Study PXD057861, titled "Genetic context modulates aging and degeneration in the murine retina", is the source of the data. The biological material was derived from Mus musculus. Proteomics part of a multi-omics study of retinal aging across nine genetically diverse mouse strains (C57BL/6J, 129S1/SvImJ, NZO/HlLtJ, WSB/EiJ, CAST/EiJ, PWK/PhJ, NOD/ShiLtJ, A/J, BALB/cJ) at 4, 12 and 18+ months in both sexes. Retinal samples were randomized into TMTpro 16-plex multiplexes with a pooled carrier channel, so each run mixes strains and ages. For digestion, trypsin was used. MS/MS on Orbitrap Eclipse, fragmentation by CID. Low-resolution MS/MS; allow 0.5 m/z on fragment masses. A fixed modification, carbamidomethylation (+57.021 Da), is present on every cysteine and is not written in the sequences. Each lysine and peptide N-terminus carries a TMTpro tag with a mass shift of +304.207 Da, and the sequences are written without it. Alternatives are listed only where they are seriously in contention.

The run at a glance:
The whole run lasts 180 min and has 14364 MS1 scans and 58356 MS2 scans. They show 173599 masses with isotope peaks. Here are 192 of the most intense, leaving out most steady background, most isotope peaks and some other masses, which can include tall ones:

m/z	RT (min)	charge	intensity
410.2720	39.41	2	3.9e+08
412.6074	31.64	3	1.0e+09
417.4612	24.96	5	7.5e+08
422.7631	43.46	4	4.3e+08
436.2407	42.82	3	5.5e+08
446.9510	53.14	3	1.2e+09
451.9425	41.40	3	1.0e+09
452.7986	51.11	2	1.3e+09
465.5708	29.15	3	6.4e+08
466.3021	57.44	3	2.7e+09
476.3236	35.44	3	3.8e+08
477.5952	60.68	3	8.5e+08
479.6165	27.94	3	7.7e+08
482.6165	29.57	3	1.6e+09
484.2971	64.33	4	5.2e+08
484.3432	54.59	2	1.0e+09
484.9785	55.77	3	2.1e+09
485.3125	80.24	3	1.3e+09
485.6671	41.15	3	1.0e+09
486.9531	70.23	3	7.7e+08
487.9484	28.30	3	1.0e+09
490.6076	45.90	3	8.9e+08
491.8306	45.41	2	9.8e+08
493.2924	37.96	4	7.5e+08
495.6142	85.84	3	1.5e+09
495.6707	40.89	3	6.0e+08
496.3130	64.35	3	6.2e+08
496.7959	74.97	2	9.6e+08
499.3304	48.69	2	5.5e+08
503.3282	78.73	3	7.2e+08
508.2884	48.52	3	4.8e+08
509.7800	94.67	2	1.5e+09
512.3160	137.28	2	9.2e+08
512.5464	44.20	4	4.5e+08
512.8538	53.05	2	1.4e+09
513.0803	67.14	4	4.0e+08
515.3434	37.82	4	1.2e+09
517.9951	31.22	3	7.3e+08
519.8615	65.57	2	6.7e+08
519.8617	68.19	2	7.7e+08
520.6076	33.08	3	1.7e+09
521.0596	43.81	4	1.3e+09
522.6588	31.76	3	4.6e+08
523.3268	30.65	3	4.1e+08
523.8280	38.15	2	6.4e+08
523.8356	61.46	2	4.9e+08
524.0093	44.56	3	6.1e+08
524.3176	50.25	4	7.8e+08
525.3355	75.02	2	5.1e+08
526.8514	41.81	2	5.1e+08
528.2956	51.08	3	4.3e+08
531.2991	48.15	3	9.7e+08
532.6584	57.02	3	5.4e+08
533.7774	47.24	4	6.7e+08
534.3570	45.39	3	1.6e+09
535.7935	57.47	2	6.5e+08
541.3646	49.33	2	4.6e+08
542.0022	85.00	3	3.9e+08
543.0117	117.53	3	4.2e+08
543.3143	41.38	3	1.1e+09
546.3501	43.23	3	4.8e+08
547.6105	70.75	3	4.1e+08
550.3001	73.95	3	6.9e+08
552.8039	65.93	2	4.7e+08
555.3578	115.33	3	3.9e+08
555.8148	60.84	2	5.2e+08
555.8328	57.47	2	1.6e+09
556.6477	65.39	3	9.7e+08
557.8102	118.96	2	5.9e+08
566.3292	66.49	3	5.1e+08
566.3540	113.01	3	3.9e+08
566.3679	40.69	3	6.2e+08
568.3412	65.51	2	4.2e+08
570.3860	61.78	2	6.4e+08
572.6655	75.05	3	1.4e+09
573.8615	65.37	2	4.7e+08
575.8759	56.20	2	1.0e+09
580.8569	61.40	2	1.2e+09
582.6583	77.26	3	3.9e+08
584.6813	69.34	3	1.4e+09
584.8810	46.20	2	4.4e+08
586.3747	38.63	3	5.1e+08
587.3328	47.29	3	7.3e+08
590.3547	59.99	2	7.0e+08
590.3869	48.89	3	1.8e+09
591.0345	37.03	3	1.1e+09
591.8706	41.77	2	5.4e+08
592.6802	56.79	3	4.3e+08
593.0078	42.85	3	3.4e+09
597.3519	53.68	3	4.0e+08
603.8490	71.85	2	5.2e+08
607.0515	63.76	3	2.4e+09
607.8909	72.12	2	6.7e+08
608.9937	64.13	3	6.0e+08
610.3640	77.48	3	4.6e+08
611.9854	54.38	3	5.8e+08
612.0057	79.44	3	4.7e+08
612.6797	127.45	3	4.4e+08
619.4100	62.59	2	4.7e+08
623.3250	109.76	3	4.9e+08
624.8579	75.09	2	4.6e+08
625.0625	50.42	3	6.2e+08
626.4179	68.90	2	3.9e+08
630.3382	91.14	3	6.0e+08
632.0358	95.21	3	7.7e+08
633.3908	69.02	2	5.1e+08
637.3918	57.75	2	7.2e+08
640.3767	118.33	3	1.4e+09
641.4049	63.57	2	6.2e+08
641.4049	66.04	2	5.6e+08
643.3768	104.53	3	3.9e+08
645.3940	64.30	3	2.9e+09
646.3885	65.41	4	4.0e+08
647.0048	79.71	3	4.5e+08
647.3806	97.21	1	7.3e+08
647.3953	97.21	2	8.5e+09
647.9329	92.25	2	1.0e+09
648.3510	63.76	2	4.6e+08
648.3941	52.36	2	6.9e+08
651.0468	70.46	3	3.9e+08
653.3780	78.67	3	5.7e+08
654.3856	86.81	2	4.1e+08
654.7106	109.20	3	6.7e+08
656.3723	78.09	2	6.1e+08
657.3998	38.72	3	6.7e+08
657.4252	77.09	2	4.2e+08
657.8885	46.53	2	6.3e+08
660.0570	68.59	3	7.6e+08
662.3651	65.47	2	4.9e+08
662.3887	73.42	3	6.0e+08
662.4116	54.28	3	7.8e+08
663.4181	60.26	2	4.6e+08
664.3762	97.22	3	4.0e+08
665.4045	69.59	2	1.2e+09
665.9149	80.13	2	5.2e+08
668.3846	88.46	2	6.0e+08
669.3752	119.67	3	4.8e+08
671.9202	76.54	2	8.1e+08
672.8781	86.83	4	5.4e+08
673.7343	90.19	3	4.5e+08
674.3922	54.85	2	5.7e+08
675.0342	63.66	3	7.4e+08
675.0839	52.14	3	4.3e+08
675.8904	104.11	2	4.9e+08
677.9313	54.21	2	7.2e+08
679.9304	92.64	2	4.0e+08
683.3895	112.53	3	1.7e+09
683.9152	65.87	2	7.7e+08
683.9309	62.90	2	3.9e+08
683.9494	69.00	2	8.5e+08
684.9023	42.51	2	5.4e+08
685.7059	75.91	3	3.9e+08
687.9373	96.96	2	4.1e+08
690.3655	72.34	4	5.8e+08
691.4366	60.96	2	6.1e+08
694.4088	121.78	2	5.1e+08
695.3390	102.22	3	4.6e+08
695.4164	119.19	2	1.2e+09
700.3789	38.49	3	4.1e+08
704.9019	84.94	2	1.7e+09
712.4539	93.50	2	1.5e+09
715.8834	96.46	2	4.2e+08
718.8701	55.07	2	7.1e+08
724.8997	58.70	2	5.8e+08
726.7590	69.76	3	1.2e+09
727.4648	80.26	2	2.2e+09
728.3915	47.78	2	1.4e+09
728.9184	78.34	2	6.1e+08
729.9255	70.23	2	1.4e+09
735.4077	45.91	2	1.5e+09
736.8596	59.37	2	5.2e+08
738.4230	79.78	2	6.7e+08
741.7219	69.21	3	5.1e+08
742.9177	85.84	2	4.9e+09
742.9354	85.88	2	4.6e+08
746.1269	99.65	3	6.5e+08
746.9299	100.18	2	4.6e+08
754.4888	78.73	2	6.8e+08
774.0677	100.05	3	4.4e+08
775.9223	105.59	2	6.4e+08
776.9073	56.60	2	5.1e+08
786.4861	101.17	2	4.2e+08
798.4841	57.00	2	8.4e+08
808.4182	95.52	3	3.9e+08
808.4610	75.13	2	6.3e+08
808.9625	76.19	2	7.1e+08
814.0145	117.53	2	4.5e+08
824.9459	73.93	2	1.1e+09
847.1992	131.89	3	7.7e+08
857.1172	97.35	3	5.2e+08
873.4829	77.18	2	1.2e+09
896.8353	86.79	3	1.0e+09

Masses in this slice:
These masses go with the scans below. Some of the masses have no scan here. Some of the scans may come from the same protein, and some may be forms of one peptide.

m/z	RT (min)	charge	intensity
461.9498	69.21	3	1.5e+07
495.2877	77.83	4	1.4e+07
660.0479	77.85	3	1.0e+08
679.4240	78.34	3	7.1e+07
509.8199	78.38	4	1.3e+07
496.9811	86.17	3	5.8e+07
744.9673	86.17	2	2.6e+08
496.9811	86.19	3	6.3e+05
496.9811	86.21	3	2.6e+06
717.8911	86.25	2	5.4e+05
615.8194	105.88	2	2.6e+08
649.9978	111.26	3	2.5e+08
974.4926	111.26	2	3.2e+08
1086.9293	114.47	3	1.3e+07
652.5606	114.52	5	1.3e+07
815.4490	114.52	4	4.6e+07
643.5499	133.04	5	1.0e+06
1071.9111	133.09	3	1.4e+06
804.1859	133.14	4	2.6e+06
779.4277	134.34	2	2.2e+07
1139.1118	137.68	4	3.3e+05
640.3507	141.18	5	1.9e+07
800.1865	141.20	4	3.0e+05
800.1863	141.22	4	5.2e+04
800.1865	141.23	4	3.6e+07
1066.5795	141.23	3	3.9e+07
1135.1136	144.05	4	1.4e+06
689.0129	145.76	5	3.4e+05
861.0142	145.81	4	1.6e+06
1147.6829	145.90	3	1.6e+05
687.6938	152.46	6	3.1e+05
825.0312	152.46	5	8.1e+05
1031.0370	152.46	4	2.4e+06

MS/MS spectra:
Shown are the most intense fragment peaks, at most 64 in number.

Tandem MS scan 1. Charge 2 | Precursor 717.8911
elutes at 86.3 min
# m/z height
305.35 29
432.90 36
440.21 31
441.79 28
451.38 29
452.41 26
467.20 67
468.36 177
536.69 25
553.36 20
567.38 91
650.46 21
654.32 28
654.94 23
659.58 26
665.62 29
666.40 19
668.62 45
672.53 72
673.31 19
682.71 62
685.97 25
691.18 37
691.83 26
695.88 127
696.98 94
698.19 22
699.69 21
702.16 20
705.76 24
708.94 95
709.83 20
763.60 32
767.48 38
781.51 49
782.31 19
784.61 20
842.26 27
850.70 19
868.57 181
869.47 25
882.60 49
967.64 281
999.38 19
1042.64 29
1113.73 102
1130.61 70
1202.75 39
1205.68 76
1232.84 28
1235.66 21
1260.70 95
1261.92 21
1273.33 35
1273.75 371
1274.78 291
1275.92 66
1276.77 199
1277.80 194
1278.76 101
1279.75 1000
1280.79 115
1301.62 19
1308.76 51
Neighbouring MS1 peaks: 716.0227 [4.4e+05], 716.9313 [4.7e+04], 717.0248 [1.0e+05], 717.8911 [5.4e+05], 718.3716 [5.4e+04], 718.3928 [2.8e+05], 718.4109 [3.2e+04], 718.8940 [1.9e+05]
ID: YVTLTCAFR [99%]
Protein: S-arrestin (Sag, P20443) (or a close relative)
Peak annotations: b1 = 468.36, y4 = 553.36, b2 = 567.38, b3-H2O = 650.46, y5 = 654.32, prec-H2O²⁺ = 708.94, b4-H2O = 763.60, y6 = 767.48, b4 = 781.51, y7 = 868.57, y7+i = 869.47, b5 = 882.60, y8 = 967.64, b6 = 1042.64, b7 = 1113.73, b8 = 1260.70

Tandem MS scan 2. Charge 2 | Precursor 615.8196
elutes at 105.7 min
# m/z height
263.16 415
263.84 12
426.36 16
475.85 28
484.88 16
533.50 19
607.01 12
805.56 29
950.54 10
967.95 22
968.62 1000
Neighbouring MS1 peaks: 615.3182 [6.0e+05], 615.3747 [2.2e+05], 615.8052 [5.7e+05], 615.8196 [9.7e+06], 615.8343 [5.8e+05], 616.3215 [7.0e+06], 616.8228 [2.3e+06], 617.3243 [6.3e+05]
ID: LGDNTYPF [80%]
Protein: S-arrestin (Sag, P20443), if the peptide is right
Peak annotations: y2 = 263.16, y3 = 426.36, b5 = 805.56, b6-H2O = 950.54, b6 = 968.62

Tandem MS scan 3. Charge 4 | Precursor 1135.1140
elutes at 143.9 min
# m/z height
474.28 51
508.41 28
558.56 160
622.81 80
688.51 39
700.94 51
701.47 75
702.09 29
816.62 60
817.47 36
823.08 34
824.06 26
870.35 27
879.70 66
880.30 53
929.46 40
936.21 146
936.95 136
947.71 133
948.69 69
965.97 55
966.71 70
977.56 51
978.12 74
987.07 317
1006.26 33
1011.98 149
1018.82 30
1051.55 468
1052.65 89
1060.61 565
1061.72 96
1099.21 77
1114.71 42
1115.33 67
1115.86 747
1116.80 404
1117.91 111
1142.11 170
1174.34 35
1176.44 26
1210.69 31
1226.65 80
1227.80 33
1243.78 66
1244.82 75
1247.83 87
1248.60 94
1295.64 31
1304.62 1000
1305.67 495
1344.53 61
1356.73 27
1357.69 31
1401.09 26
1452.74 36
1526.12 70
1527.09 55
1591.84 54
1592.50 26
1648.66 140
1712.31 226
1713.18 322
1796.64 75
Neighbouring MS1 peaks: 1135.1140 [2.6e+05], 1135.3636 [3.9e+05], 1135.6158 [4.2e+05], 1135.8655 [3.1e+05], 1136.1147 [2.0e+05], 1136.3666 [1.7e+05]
ID: KLGDNTYPFLLTFPDYLPCSVMLQPAPQDVGK [90%]
Protein: S-arrestin (Sag, P20443)
Peak annotations: y6²⁺ = 474.28, y2 = 508.41, y8²⁺ = 558.56, y9²⁺ = 622.81, b7²⁺ = 700.94, b9²⁺ = 823.08, y6-H2O = 929.46, b11²⁺ = 936.21, y6 = 947.71, y6+i = 948.69, y15²⁺ = 965.97, b12²⁺ = 987.07, y8 = 1115.86, y8+i = 1116.80, y9-NH3 = 1226.65, y9-NH3+i = 1227.80, y9 = 1243.78, b16²⁺ = 1247.83, b17²⁺ = 1304.62, y10 = 1356.73, b21²⁺ = 1526.12, b24²⁺ = 1712.31

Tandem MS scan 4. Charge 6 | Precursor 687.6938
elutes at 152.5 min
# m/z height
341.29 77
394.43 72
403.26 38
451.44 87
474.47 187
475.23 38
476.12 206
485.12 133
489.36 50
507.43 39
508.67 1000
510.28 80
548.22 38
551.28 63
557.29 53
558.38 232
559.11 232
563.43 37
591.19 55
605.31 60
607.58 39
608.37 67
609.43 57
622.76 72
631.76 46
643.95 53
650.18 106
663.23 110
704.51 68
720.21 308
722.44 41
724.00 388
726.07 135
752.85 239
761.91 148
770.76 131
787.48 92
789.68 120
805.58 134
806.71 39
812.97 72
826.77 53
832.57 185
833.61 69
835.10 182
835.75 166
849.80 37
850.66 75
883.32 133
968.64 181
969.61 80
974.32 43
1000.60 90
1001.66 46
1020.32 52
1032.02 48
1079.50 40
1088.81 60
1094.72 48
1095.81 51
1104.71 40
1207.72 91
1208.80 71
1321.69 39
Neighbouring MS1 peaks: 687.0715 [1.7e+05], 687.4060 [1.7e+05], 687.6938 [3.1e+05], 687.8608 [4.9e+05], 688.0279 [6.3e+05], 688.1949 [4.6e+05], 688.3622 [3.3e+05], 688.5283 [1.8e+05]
Against scan 3, this peptide measures about 416.31 Da lighter. Shared peaks include scan 3's y2, y6²⁺ and y8²⁺.
ID: LGDNTYPFLLTFPDYLPCSVM(ox)LQPAPQDVGK [98%]
Protein: S-arrestin (Sag, P20443)
Peak annotations: y1 = 451.44, y6²⁺ = 474.47, b6²⁺ = 485.12, y2 = 508.67, y8²⁺ = 558.38, y3 = 607.58, b10²⁺ = 720.21, y4 = 722.44, y11²⁺ = 752.85, b11²⁺ = 770.76, b5-H2O = 787.48, b5 = 805.58, b5+i = 806.71, y5-H2O = 832.57, y5 = 850.66, b6 = 968.64, b6+i = 969.61, y15²⁺ = 974.32, y7-H2O = 1000.60, b18-H2O²⁺ = 1207.72

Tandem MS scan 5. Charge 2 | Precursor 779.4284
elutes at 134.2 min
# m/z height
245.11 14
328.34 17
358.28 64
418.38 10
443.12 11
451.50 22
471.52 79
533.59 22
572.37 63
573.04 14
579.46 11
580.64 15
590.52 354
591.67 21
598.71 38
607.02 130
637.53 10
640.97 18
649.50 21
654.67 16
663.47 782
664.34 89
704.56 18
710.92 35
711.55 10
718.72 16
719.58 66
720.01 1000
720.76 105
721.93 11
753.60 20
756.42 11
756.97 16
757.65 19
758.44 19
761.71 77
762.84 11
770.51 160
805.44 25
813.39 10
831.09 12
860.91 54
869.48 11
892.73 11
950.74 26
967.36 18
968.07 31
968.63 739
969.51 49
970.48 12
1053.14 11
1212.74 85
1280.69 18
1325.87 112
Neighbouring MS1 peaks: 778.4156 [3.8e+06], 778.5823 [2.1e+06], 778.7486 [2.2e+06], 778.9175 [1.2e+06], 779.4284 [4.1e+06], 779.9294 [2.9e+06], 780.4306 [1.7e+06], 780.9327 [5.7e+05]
ID: LGDNTYPFLLT [99%]
Protein: S-arrestin (Sag, P20443)
Peak annotations: y5 or b3 = 590.52, y6 = 753.60, prec-H2O²⁺ = 770.51, b5 = 805.44, y8 = 968.63, y8+i = 969.51, b8 = 1212.74, b9 = 1325.87

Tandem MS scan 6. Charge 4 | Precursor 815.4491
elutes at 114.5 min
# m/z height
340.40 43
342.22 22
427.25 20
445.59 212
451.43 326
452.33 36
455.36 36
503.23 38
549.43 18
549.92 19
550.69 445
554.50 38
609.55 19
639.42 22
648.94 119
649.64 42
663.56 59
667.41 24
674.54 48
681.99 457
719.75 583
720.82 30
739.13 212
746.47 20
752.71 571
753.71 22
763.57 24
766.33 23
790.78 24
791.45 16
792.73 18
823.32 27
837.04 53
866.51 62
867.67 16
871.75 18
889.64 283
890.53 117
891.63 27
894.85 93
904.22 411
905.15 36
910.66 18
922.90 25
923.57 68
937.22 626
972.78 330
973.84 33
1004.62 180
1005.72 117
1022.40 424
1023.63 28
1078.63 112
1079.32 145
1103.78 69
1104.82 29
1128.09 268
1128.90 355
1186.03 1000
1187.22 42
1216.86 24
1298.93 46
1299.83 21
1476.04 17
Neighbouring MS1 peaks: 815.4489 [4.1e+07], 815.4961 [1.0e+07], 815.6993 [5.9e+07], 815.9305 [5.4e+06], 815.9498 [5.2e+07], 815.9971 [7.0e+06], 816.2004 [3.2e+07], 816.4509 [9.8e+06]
ID: DYVDHVSQVEPVDGVVLVDPELVK [99%]
Protein: S-arrestin (Sag, P20443)
Peak annotations: y5²⁺ = 445.59, y1 = 451.43, y1+i = 452.33, y3 = 663.56, b9²⁺ = 674.54, b10²⁺ = 739.13, b12²⁺ = 837.04, y5 = 889.64, y5+i = 890.53, b13²⁺ = 894.85, b15²⁺ = 972.78, y6 = 1004.62, y6+i = 1005.72, b16²⁺ = 1022.40, b17²⁺ = 1078.63, y7 = 1103.78, b18²⁺ = 1128.09, b19²⁺ = 1186.03, y8 = 1216.86

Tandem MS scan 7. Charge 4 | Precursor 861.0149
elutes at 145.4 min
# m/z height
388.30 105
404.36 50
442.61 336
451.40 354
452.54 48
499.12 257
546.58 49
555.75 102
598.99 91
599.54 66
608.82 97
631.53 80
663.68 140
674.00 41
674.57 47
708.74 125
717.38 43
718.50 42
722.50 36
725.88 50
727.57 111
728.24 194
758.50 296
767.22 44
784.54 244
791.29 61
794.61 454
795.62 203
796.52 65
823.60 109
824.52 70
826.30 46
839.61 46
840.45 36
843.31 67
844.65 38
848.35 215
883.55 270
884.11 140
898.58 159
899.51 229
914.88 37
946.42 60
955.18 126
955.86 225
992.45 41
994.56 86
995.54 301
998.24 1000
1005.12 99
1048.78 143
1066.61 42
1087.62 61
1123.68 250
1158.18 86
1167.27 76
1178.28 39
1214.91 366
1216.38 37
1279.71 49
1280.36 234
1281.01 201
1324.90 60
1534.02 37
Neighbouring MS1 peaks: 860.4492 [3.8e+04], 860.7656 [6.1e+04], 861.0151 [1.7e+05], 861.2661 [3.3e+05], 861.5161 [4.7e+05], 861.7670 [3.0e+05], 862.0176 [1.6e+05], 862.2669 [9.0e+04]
ID: VQVYPPVGAMSVLTQLQESLLKK [99%]
Protein: S-arrestin (Sag, P20443)
Peak annotations: b1 = 404.36, y2²⁺ = 442.61, y1 = 451.40, y1+i = 452.54, y3²⁺ = 499.12, y4²⁺ = 555.75, y5²⁺ = 598.99, b3 = 631.53, y6²⁺ = 663.68, b11-H2O²⁺ = 708.74, b11²⁺ = 717.38, y7²⁺ = 727.57, b12²⁺ = 767.22, b4 = 794.61, b4+i = 795.62, b13²⁺ = 823.60, y9²⁺ = 848.35, y2 or y19³⁺ = 883.55, y10²⁺ = 898.58, y11²⁺ = 955.18, b16²⁺ = 994.56, y12²⁺ = 1005.12, b7 = 1087.62, b21²⁺ = 1279.71

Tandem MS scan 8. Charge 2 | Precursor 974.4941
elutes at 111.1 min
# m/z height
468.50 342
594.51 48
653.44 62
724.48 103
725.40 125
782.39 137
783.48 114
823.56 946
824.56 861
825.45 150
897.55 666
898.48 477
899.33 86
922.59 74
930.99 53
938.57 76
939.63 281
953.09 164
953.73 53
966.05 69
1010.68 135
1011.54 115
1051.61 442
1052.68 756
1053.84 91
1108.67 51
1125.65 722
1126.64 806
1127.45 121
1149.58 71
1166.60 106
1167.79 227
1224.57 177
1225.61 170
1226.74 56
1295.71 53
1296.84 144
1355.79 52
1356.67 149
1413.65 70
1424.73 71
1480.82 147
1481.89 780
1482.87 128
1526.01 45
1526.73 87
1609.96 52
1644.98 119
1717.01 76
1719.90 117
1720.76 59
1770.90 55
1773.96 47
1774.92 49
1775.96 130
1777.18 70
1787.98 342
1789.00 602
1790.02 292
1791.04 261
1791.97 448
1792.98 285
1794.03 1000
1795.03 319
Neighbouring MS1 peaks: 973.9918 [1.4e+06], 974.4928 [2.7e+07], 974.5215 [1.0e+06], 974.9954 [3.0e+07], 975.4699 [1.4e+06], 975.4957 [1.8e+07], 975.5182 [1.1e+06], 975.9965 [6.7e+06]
ID: YGQEDIDVMGLTFR [99%]
Protein: S-arrestin (Sag, P20443)
Peak annotations: b1 = 468.50, b3 = 653.44, y6 = 724.48, b4 = 782.39, y7 = 823.56, b5 = 897.55, b5+i = 898.48, y8 = 938.57, b6 = 1010.68, y9 = 1051.61, b7-NH3 = 1108.67, b7 = 1125.65, y10-NH3 = 1149.58, y10 = 1166.60, b8 = 1224.57, b8+i = 1225.61, y11 = 1295.71, b9 = 1355.79, y13 = 1480.82, b11 = 1526.01, b12-NH3 = 1609.96, b13 = 1773.96, b13+i = 1774.92

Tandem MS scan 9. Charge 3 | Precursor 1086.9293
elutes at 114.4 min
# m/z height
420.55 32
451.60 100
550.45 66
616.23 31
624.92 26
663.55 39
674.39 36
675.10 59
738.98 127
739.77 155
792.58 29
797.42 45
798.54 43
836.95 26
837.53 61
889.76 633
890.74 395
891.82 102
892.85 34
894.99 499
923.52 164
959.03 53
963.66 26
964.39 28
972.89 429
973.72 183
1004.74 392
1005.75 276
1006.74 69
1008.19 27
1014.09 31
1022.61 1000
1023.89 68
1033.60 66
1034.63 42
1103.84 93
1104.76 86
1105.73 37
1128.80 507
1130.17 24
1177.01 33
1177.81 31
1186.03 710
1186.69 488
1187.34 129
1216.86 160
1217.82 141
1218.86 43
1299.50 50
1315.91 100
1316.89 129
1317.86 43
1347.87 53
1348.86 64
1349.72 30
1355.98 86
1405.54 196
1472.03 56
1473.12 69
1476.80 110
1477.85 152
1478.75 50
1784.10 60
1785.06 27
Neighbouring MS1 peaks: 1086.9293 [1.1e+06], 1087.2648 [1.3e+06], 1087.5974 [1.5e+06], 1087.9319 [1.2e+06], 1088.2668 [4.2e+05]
The same neutral mass as scan 6, in a different charge state and at about the same time. Shared peaks include scan 6's b15²⁺, b19²⁺, y1, y3, y5, y6, y7 and y8.
ID: DYVDHVSQVEPVDGVVLVDPELVK [99%]
Protein: S-arrestin (Sag, P20443)
Peak annotations: y1 = 451.60, y2 = 550.45, b8²⁺ = 624.92, y3 = 663.55, b9²⁺ = 674.39, b10²⁺ = 738.98, y4 = 792.58, b4 = 797.42, y5 = 889.76, y5+i = 890.74, b15-H2O²⁺ = 963.66, b15²⁺ = 972.89, y6 = 1004.74, y6+i = 1005.75, b6 = 1033.60, b6+i = 1034.63, y7 = 1103.84, b19²⁺ = 1186.03, y8 = 1216.86, y8+i = 1217.82, y9 = 1315.91, b9 = 1347.87, y11 = 1472.03, b10 = 1476.80

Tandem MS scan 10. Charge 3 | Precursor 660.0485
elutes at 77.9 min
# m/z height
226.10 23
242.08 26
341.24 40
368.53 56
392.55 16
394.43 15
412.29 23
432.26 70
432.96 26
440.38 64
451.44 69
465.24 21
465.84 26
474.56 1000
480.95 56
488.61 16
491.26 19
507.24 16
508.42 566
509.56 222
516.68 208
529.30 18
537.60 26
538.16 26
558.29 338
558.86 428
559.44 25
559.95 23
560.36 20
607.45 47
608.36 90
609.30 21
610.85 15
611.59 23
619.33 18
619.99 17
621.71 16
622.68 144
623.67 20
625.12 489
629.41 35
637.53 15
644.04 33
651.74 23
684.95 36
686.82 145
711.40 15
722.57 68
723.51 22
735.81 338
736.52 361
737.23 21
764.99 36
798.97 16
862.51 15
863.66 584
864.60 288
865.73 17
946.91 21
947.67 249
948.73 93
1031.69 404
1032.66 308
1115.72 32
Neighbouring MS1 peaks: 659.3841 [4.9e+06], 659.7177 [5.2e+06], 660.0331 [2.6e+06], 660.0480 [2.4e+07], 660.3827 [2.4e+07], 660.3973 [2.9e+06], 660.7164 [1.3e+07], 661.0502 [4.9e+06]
Against scan 3, this peptide measures about 2559.30 Da lighter. Recurring here: that scan's y2, y6, y6²⁺, y8, y8²⁺ and y9²⁺.
ID: SVMLQPAPQDVGK [99%]
Protein: S-arrestin (Sag, P20443)
Peak annotations: y1 = 451.44, y6²⁺ = 474.56, b6²⁺ = 480.95, y2 = 508.42, y2+i = 509.56, b7²⁺ = 516.68, y8²⁺ = 558.29, y3 = 607.45, y9²⁺ = 622.68, b10²⁺ = 686.82, y4 = 722.57, y4+i = 723.51, b11²⁺ or y11-H2O²⁺ = 735.81, b5 = 863.66, b5+i = 864.60, y6 = 947.67, y6+i = 948.73, b7 = 1031.69, b7+i = 1032.66, y8 = 1115.72

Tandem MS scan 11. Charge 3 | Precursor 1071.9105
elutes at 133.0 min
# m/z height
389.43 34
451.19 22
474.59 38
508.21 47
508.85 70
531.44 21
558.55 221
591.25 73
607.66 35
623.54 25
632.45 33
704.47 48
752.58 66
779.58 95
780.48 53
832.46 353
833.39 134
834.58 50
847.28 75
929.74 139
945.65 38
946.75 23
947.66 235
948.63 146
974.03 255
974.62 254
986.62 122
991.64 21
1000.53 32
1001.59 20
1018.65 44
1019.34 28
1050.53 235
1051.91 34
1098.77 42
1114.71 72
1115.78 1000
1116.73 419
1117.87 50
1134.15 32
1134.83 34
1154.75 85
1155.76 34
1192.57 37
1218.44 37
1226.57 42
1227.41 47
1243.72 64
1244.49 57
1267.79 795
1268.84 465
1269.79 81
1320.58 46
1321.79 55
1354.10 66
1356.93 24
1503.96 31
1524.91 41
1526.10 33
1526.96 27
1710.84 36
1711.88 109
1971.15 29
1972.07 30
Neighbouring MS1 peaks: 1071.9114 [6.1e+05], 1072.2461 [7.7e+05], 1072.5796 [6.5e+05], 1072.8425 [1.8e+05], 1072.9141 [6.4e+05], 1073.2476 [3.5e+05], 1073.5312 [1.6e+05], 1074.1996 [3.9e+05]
Against scan 4, this peptide measures about 907.41 Da lighter. Recurring here: that scan's y6²⁺, y8²⁺, y11²⁺ and y15²⁺.
ID: LLTFPDYLPCSVM(ox)LQPAPQDVGK [99%]
Protein: S-arrestin (Sag, P20443)
Peak annotations: y6²⁺ = 474.59, b2 = 531.44, y8²⁺ = 558.55, b3 = 632.45, y4-H2O = 704.47, y11²⁺ = 752.58, b4 = 779.58, b4+i = 780.48, b13²⁺ = 929.74, y6 = 947.66, y6+i = 948.63, y15²⁺ = 974.03, b6 = 991.64, y7 = 1018.65, b15²⁺ = 1050.53, y8 = 1115.78, y8+i = 1116.73, b17²⁺ = 1134.15, b7 = 1154.75, b7+i = 1155.76, y19²⁺ = 1218.44, y9 = 1243.72, b8 = 1267.79, b8+i = 1268.84, y10 = 1356.93, y11 = 1503.96, b10 = 1524.91, b10+i = 1526.10, b12 = 1710.84, b14 = 1971.15, b14+i = 1972.07

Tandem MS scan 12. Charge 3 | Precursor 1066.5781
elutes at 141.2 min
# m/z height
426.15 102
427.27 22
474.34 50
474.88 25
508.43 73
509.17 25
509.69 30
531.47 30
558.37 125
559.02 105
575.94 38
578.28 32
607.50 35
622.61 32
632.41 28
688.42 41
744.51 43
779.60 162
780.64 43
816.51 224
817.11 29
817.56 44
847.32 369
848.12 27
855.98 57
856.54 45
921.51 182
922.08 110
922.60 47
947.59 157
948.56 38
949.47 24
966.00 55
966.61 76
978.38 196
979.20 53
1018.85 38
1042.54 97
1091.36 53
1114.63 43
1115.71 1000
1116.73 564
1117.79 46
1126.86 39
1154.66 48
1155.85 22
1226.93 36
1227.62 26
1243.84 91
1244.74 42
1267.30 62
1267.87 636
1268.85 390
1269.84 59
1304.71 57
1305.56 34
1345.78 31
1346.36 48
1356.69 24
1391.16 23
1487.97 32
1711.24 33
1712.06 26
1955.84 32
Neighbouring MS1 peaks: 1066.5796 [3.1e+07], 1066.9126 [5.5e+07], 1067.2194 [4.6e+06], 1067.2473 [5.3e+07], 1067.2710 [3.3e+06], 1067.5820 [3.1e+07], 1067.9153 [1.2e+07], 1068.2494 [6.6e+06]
Relative to scan 11, the neutral mass is about 16.00 Da lighter. The peaks in common include that scan's b4, b7, b8, y6, y6²⁺, y8, y8²⁺ and y9. Moved by the same mass, divided by the ion's charge: scan 11's b13²⁺ to 921.51, b15²⁺ to 1042.54, y11 to 1487.97, y11²⁺ to 744.51, y15²⁺ to 966.00.
ID: LLTFPDYLPCSVMLQPAPQDVGK [99%]
Protein: S-arrestin (Sag, P20443)
Peak annotations: y5²⁺ = 426.15, y6²⁺ = 474.34, y2 = 508.43, b2 = 531.47, y8²⁺ = 558.37, y3 = 607.50, y9²⁺ = 622.61, b3 = 632.41, y11²⁺ = 744.51, b4 = 779.60, b4+i = 780.64, b12-H2O²⁺ = 847.32, b12²⁺ = 855.98, b13²⁺ = 921.51, y6 = 947.59, y6+i = 948.56, y15²⁺ = 966.00, b14²⁺ = 978.38, b15²⁺ = 1042.54, y8 = 1115.71, y8+i = 1116.73, b7 = 1154.66, b7+i = 1155.85, y9 = 1243.84, y9+i = 1244.74, b8 = 1267.87, b8+i = 1268.85, b21²⁺ = 1345.78, y11 = 1487.97

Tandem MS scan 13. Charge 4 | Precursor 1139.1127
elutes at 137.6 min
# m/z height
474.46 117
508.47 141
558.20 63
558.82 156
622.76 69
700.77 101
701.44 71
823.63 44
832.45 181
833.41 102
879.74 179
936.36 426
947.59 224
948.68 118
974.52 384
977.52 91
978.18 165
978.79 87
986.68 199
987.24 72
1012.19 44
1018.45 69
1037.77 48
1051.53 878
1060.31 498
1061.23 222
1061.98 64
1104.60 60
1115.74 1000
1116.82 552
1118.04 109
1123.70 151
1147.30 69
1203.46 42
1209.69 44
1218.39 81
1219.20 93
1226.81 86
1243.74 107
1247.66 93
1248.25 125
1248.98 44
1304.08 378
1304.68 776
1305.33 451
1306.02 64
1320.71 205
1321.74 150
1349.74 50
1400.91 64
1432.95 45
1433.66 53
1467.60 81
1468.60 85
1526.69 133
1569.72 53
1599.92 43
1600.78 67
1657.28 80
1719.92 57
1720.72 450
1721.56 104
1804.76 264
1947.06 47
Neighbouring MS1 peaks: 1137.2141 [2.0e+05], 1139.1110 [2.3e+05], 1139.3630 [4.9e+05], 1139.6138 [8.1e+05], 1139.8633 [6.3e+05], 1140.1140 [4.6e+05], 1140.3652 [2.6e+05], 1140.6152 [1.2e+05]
Against scan 3, this peptide measures about 15.99 Da heavier. Recurring here: scan 3's b16²⁺, b17²⁺, y2, y6, y6²⁺, y8, y9 and y9²⁺. Shifted by that mass, divided by the ion's charge: scan 3's b24²⁺ to 1719.92.
ID: KLGDNTYPFLLTFPDYLPCSVM(ox)LQPAPQDVGK [90%]
Protein: S-arrestin (Sag, P20443)
Peak annotations: y6²⁺ = 474.46, y2 = 508.47, y9²⁺ = 622.76, a3 or b10²⁺ = 879.74, b11²⁺ = 936.36, y6 = 947.59, y6+i = 948.68, b12²⁺ = 986.68, y7 = 1018.45, b13²⁺ = 1060.31, y8 = 1115.74, y8+i = 1116.82, y19²⁺ = 1218.39, y9-NH3 = 1226.81, y9 = 1243.74, b16²⁺ = 1247.66, b17²⁺ = 1304.68, b7 = 1400.91, b19²⁺ = 1432.95, b20-H2O²⁺ = 1467.60, b24²⁺ = 1719.92, y15 = 1947.06

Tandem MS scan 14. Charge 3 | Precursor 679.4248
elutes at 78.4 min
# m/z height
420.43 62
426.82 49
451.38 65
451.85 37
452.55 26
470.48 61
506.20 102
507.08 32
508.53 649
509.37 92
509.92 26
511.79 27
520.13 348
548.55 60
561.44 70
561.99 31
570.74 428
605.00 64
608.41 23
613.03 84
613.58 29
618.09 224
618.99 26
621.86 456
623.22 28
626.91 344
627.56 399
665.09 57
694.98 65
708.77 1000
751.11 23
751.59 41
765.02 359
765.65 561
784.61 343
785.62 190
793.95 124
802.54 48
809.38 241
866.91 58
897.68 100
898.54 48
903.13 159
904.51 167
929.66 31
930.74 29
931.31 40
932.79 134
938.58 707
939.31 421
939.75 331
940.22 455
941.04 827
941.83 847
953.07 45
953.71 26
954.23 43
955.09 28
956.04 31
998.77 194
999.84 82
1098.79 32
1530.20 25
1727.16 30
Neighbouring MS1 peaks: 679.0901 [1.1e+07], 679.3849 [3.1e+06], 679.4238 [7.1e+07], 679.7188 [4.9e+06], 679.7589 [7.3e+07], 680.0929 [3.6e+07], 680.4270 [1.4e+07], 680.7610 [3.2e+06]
ID: DKSVTIYLGK [99%]
Protein: S-arrestin (Sag, P20443)
Peak annotations: b1 = 420.43, b2²⁺ = 426.82, y1 = 451.38, b3²⁺ = 470.48, y2 = 508.53, y2+i = 509.37, b4²⁺ = 520.13, b5-H2O²⁺ = 561.44, b5²⁺ = 570.74, b6-H2O²⁺ = 618.09, b6²⁺ = 626.91, b7²⁺ = 708.77, b8²⁺ = 765.02, y4 = 784.61, y4+i = 785.62, b9²⁺ = 793.95, y9²⁺ = 809.38, y5 = 897.68, y5+i = 898.54, y6 = 998.77, y6+i = 999.84

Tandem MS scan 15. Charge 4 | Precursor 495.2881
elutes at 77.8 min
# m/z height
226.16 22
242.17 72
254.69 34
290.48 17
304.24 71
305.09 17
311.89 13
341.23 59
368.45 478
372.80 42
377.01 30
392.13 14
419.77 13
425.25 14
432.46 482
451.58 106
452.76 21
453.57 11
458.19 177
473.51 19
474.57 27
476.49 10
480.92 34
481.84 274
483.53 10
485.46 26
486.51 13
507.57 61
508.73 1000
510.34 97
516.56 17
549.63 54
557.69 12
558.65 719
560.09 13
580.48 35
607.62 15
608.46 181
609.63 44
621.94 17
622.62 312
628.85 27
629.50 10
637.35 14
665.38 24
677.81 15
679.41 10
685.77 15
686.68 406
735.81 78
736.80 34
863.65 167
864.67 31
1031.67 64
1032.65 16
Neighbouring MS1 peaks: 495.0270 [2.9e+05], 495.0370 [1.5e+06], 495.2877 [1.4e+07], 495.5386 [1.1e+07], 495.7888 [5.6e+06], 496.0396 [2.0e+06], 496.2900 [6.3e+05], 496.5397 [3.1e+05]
Same neutral mass as scan 10, at another charge and at about the same time. Shared peaks include that scan's b5, b6²⁺, b7, b10²⁺, y1, y2, y6²⁺ and y8²⁺.
ID: SVMLQPAPQDVGK [99%]
Protein: S-arrestin (Sag, P20443)
Peak annotations: b4²⁺ = 368.45, b5²⁺ = 432.46, y1 = 451.58, y1+i = 452.76, y6²⁺ = 474.57, b6²⁺ = 480.92, b7-H2O²⁺ = 507.57, y2 = 508.73, y8-H2O²⁺ = 549.63, y8²⁺ = 558.65, b3 or y9²⁺ = 622.62, b10²⁺ = 686.68, b5 = 863.65, b5+i = 864.67, b7 = 1031.67, b7+i = 1032.65

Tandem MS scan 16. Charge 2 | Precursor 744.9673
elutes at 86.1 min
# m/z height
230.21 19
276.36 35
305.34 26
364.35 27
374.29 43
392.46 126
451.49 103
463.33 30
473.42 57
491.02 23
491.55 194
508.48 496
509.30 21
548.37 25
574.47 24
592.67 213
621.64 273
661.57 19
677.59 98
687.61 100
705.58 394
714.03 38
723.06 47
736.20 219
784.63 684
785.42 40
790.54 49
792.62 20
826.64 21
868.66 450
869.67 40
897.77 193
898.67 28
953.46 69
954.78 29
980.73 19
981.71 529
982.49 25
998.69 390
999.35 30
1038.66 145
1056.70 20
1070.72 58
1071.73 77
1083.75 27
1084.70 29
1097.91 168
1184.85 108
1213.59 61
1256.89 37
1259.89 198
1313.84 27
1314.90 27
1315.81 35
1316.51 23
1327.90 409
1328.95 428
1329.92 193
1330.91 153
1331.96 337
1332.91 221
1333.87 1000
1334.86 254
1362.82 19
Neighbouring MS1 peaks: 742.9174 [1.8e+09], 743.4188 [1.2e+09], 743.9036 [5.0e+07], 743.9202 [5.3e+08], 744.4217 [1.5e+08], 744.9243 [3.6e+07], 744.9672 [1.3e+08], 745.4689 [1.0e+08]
Against scan 14, the neutral mass is about 547.33 Da lighter. Recurring here: scan 14's y1, y2, y4, y5 and y6.
ID: SVTIYLGK [99%]
Protein: S-arrestin (Sag, P20443)
Peak annotations: a1 = 364.35, b1 = 392.46, y1 = 451.49, a2 = 463.33, b2-H2O = 473.42, b2 = 491.55, y2 = 508.48, y2+i = 509.30, b3-H2O = 574.47, b3 = 592.67, y3 = 621.64, a4 = 677.59, b4-H2O = 687.61, b4 = 705.58, prec-H2O²⁺ = 736.20, y4 = 784.63, b5 = 868.66, b5+i = 869.67, y5 = 897.77, y5+i = 898.67, y6-H2O = 980.73, b6 = 981.71, y6 = 998.69, b7 = 1038.66, y7 = 1097.91

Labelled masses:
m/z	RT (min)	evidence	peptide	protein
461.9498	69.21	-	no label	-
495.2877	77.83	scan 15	SVMLQPAPQDVGK	Sag
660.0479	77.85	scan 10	SVMLQPAPQDVGK	Sag
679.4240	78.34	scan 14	DKSVTIYLGK	Sag
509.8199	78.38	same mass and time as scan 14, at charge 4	DKSVTIYLGK	Sag
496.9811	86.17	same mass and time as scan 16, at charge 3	SVTIYLGK	Sag
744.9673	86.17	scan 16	SVTIYLGK	Sag
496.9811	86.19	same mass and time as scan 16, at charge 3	SVTIYLGK	Sag
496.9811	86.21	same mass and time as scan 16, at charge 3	SVTIYLGK	Sag
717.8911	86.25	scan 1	YVTLTCAFR	Sag (or a close relative)
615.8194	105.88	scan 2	LGDNTYPF (uncertain)	Sag, if the peptide is right
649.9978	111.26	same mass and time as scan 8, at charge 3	YGQEDIDVMGLTFR	Sag
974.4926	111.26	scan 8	YGQEDIDVMGLTFR	Sag
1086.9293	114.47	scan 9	DYVDHVSQVEPVDGVVLVDPELVK	Sag
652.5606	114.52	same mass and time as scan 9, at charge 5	DYVDHVSQVEPVDGVVLVDPELVK	Sag
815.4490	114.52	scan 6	DYVDHVSQVEPVDGVVLVDPELVK	Sag
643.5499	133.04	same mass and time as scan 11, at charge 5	LLTFPDYLPCSVM(ox)LQPAPQDVGK	Sag
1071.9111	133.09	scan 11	LLTFPDYLPCSVM(ox)LQPAPQDVGK	Sag
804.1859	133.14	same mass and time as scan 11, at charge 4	LLTFPDYLPCSVM(ox)LQPAPQDVGK	Sag
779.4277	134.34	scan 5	LGDNTYPFLLT	Sag
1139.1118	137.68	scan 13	KLGDNTYPFLLTFPDYLPCSVM(ox)LQPAPQDVGK	Sag
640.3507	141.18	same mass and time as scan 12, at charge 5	LLTFPDYLPCSVMLQPAPQDVGK	Sag
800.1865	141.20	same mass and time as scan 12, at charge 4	LLTFPDYLPCSVMLQPAPQDVGK	Sag
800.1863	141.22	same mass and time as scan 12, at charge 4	LLTFPDYLPCSVMLQPAPQDVGK	Sag
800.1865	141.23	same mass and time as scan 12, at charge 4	LLTFPDYLPCSVMLQPAPQDVGK	Sag
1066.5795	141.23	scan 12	LLTFPDYLPCSVMLQPAPQDVGK	Sag
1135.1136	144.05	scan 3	KLGDNTYPFLLTFPDYLPCSVMLQPAPQDVGK	Sag
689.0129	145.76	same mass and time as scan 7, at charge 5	VQVYPPVGAMSVLTQLQESLLKK	Sag
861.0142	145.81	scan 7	VQVYPPVGAMSVLTQLQESLLKK	Sag
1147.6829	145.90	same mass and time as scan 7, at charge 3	VQVYPPVGAMSVLTQLQESLLKK	Sag
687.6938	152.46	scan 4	LGDNTYPFLLTFPDYLPCSVM(ox)LQPAPQDVGK	Sag
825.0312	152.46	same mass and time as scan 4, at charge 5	LGDNTYPFLLTFPDYLPCSVM(ox)LQPAPQDVGK	Sag
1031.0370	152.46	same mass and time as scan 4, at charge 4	LGDNTYPFLLTFPDYLPCSVM(ox)LQPAPQDVGK	Sag

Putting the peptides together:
- Scans 1, 3, 4, 5, 6, 7, 8, 9, 10, 11, 12, 13, 14, 15 and 16: 11 peptides of S-arrestin (Sag, P20443). These scans cover residues 20-29, 31-54, 59-81 and 89-142 of its 403 residues. 1 of the peptides could also come from a close relative. Scan 2 may belong here too.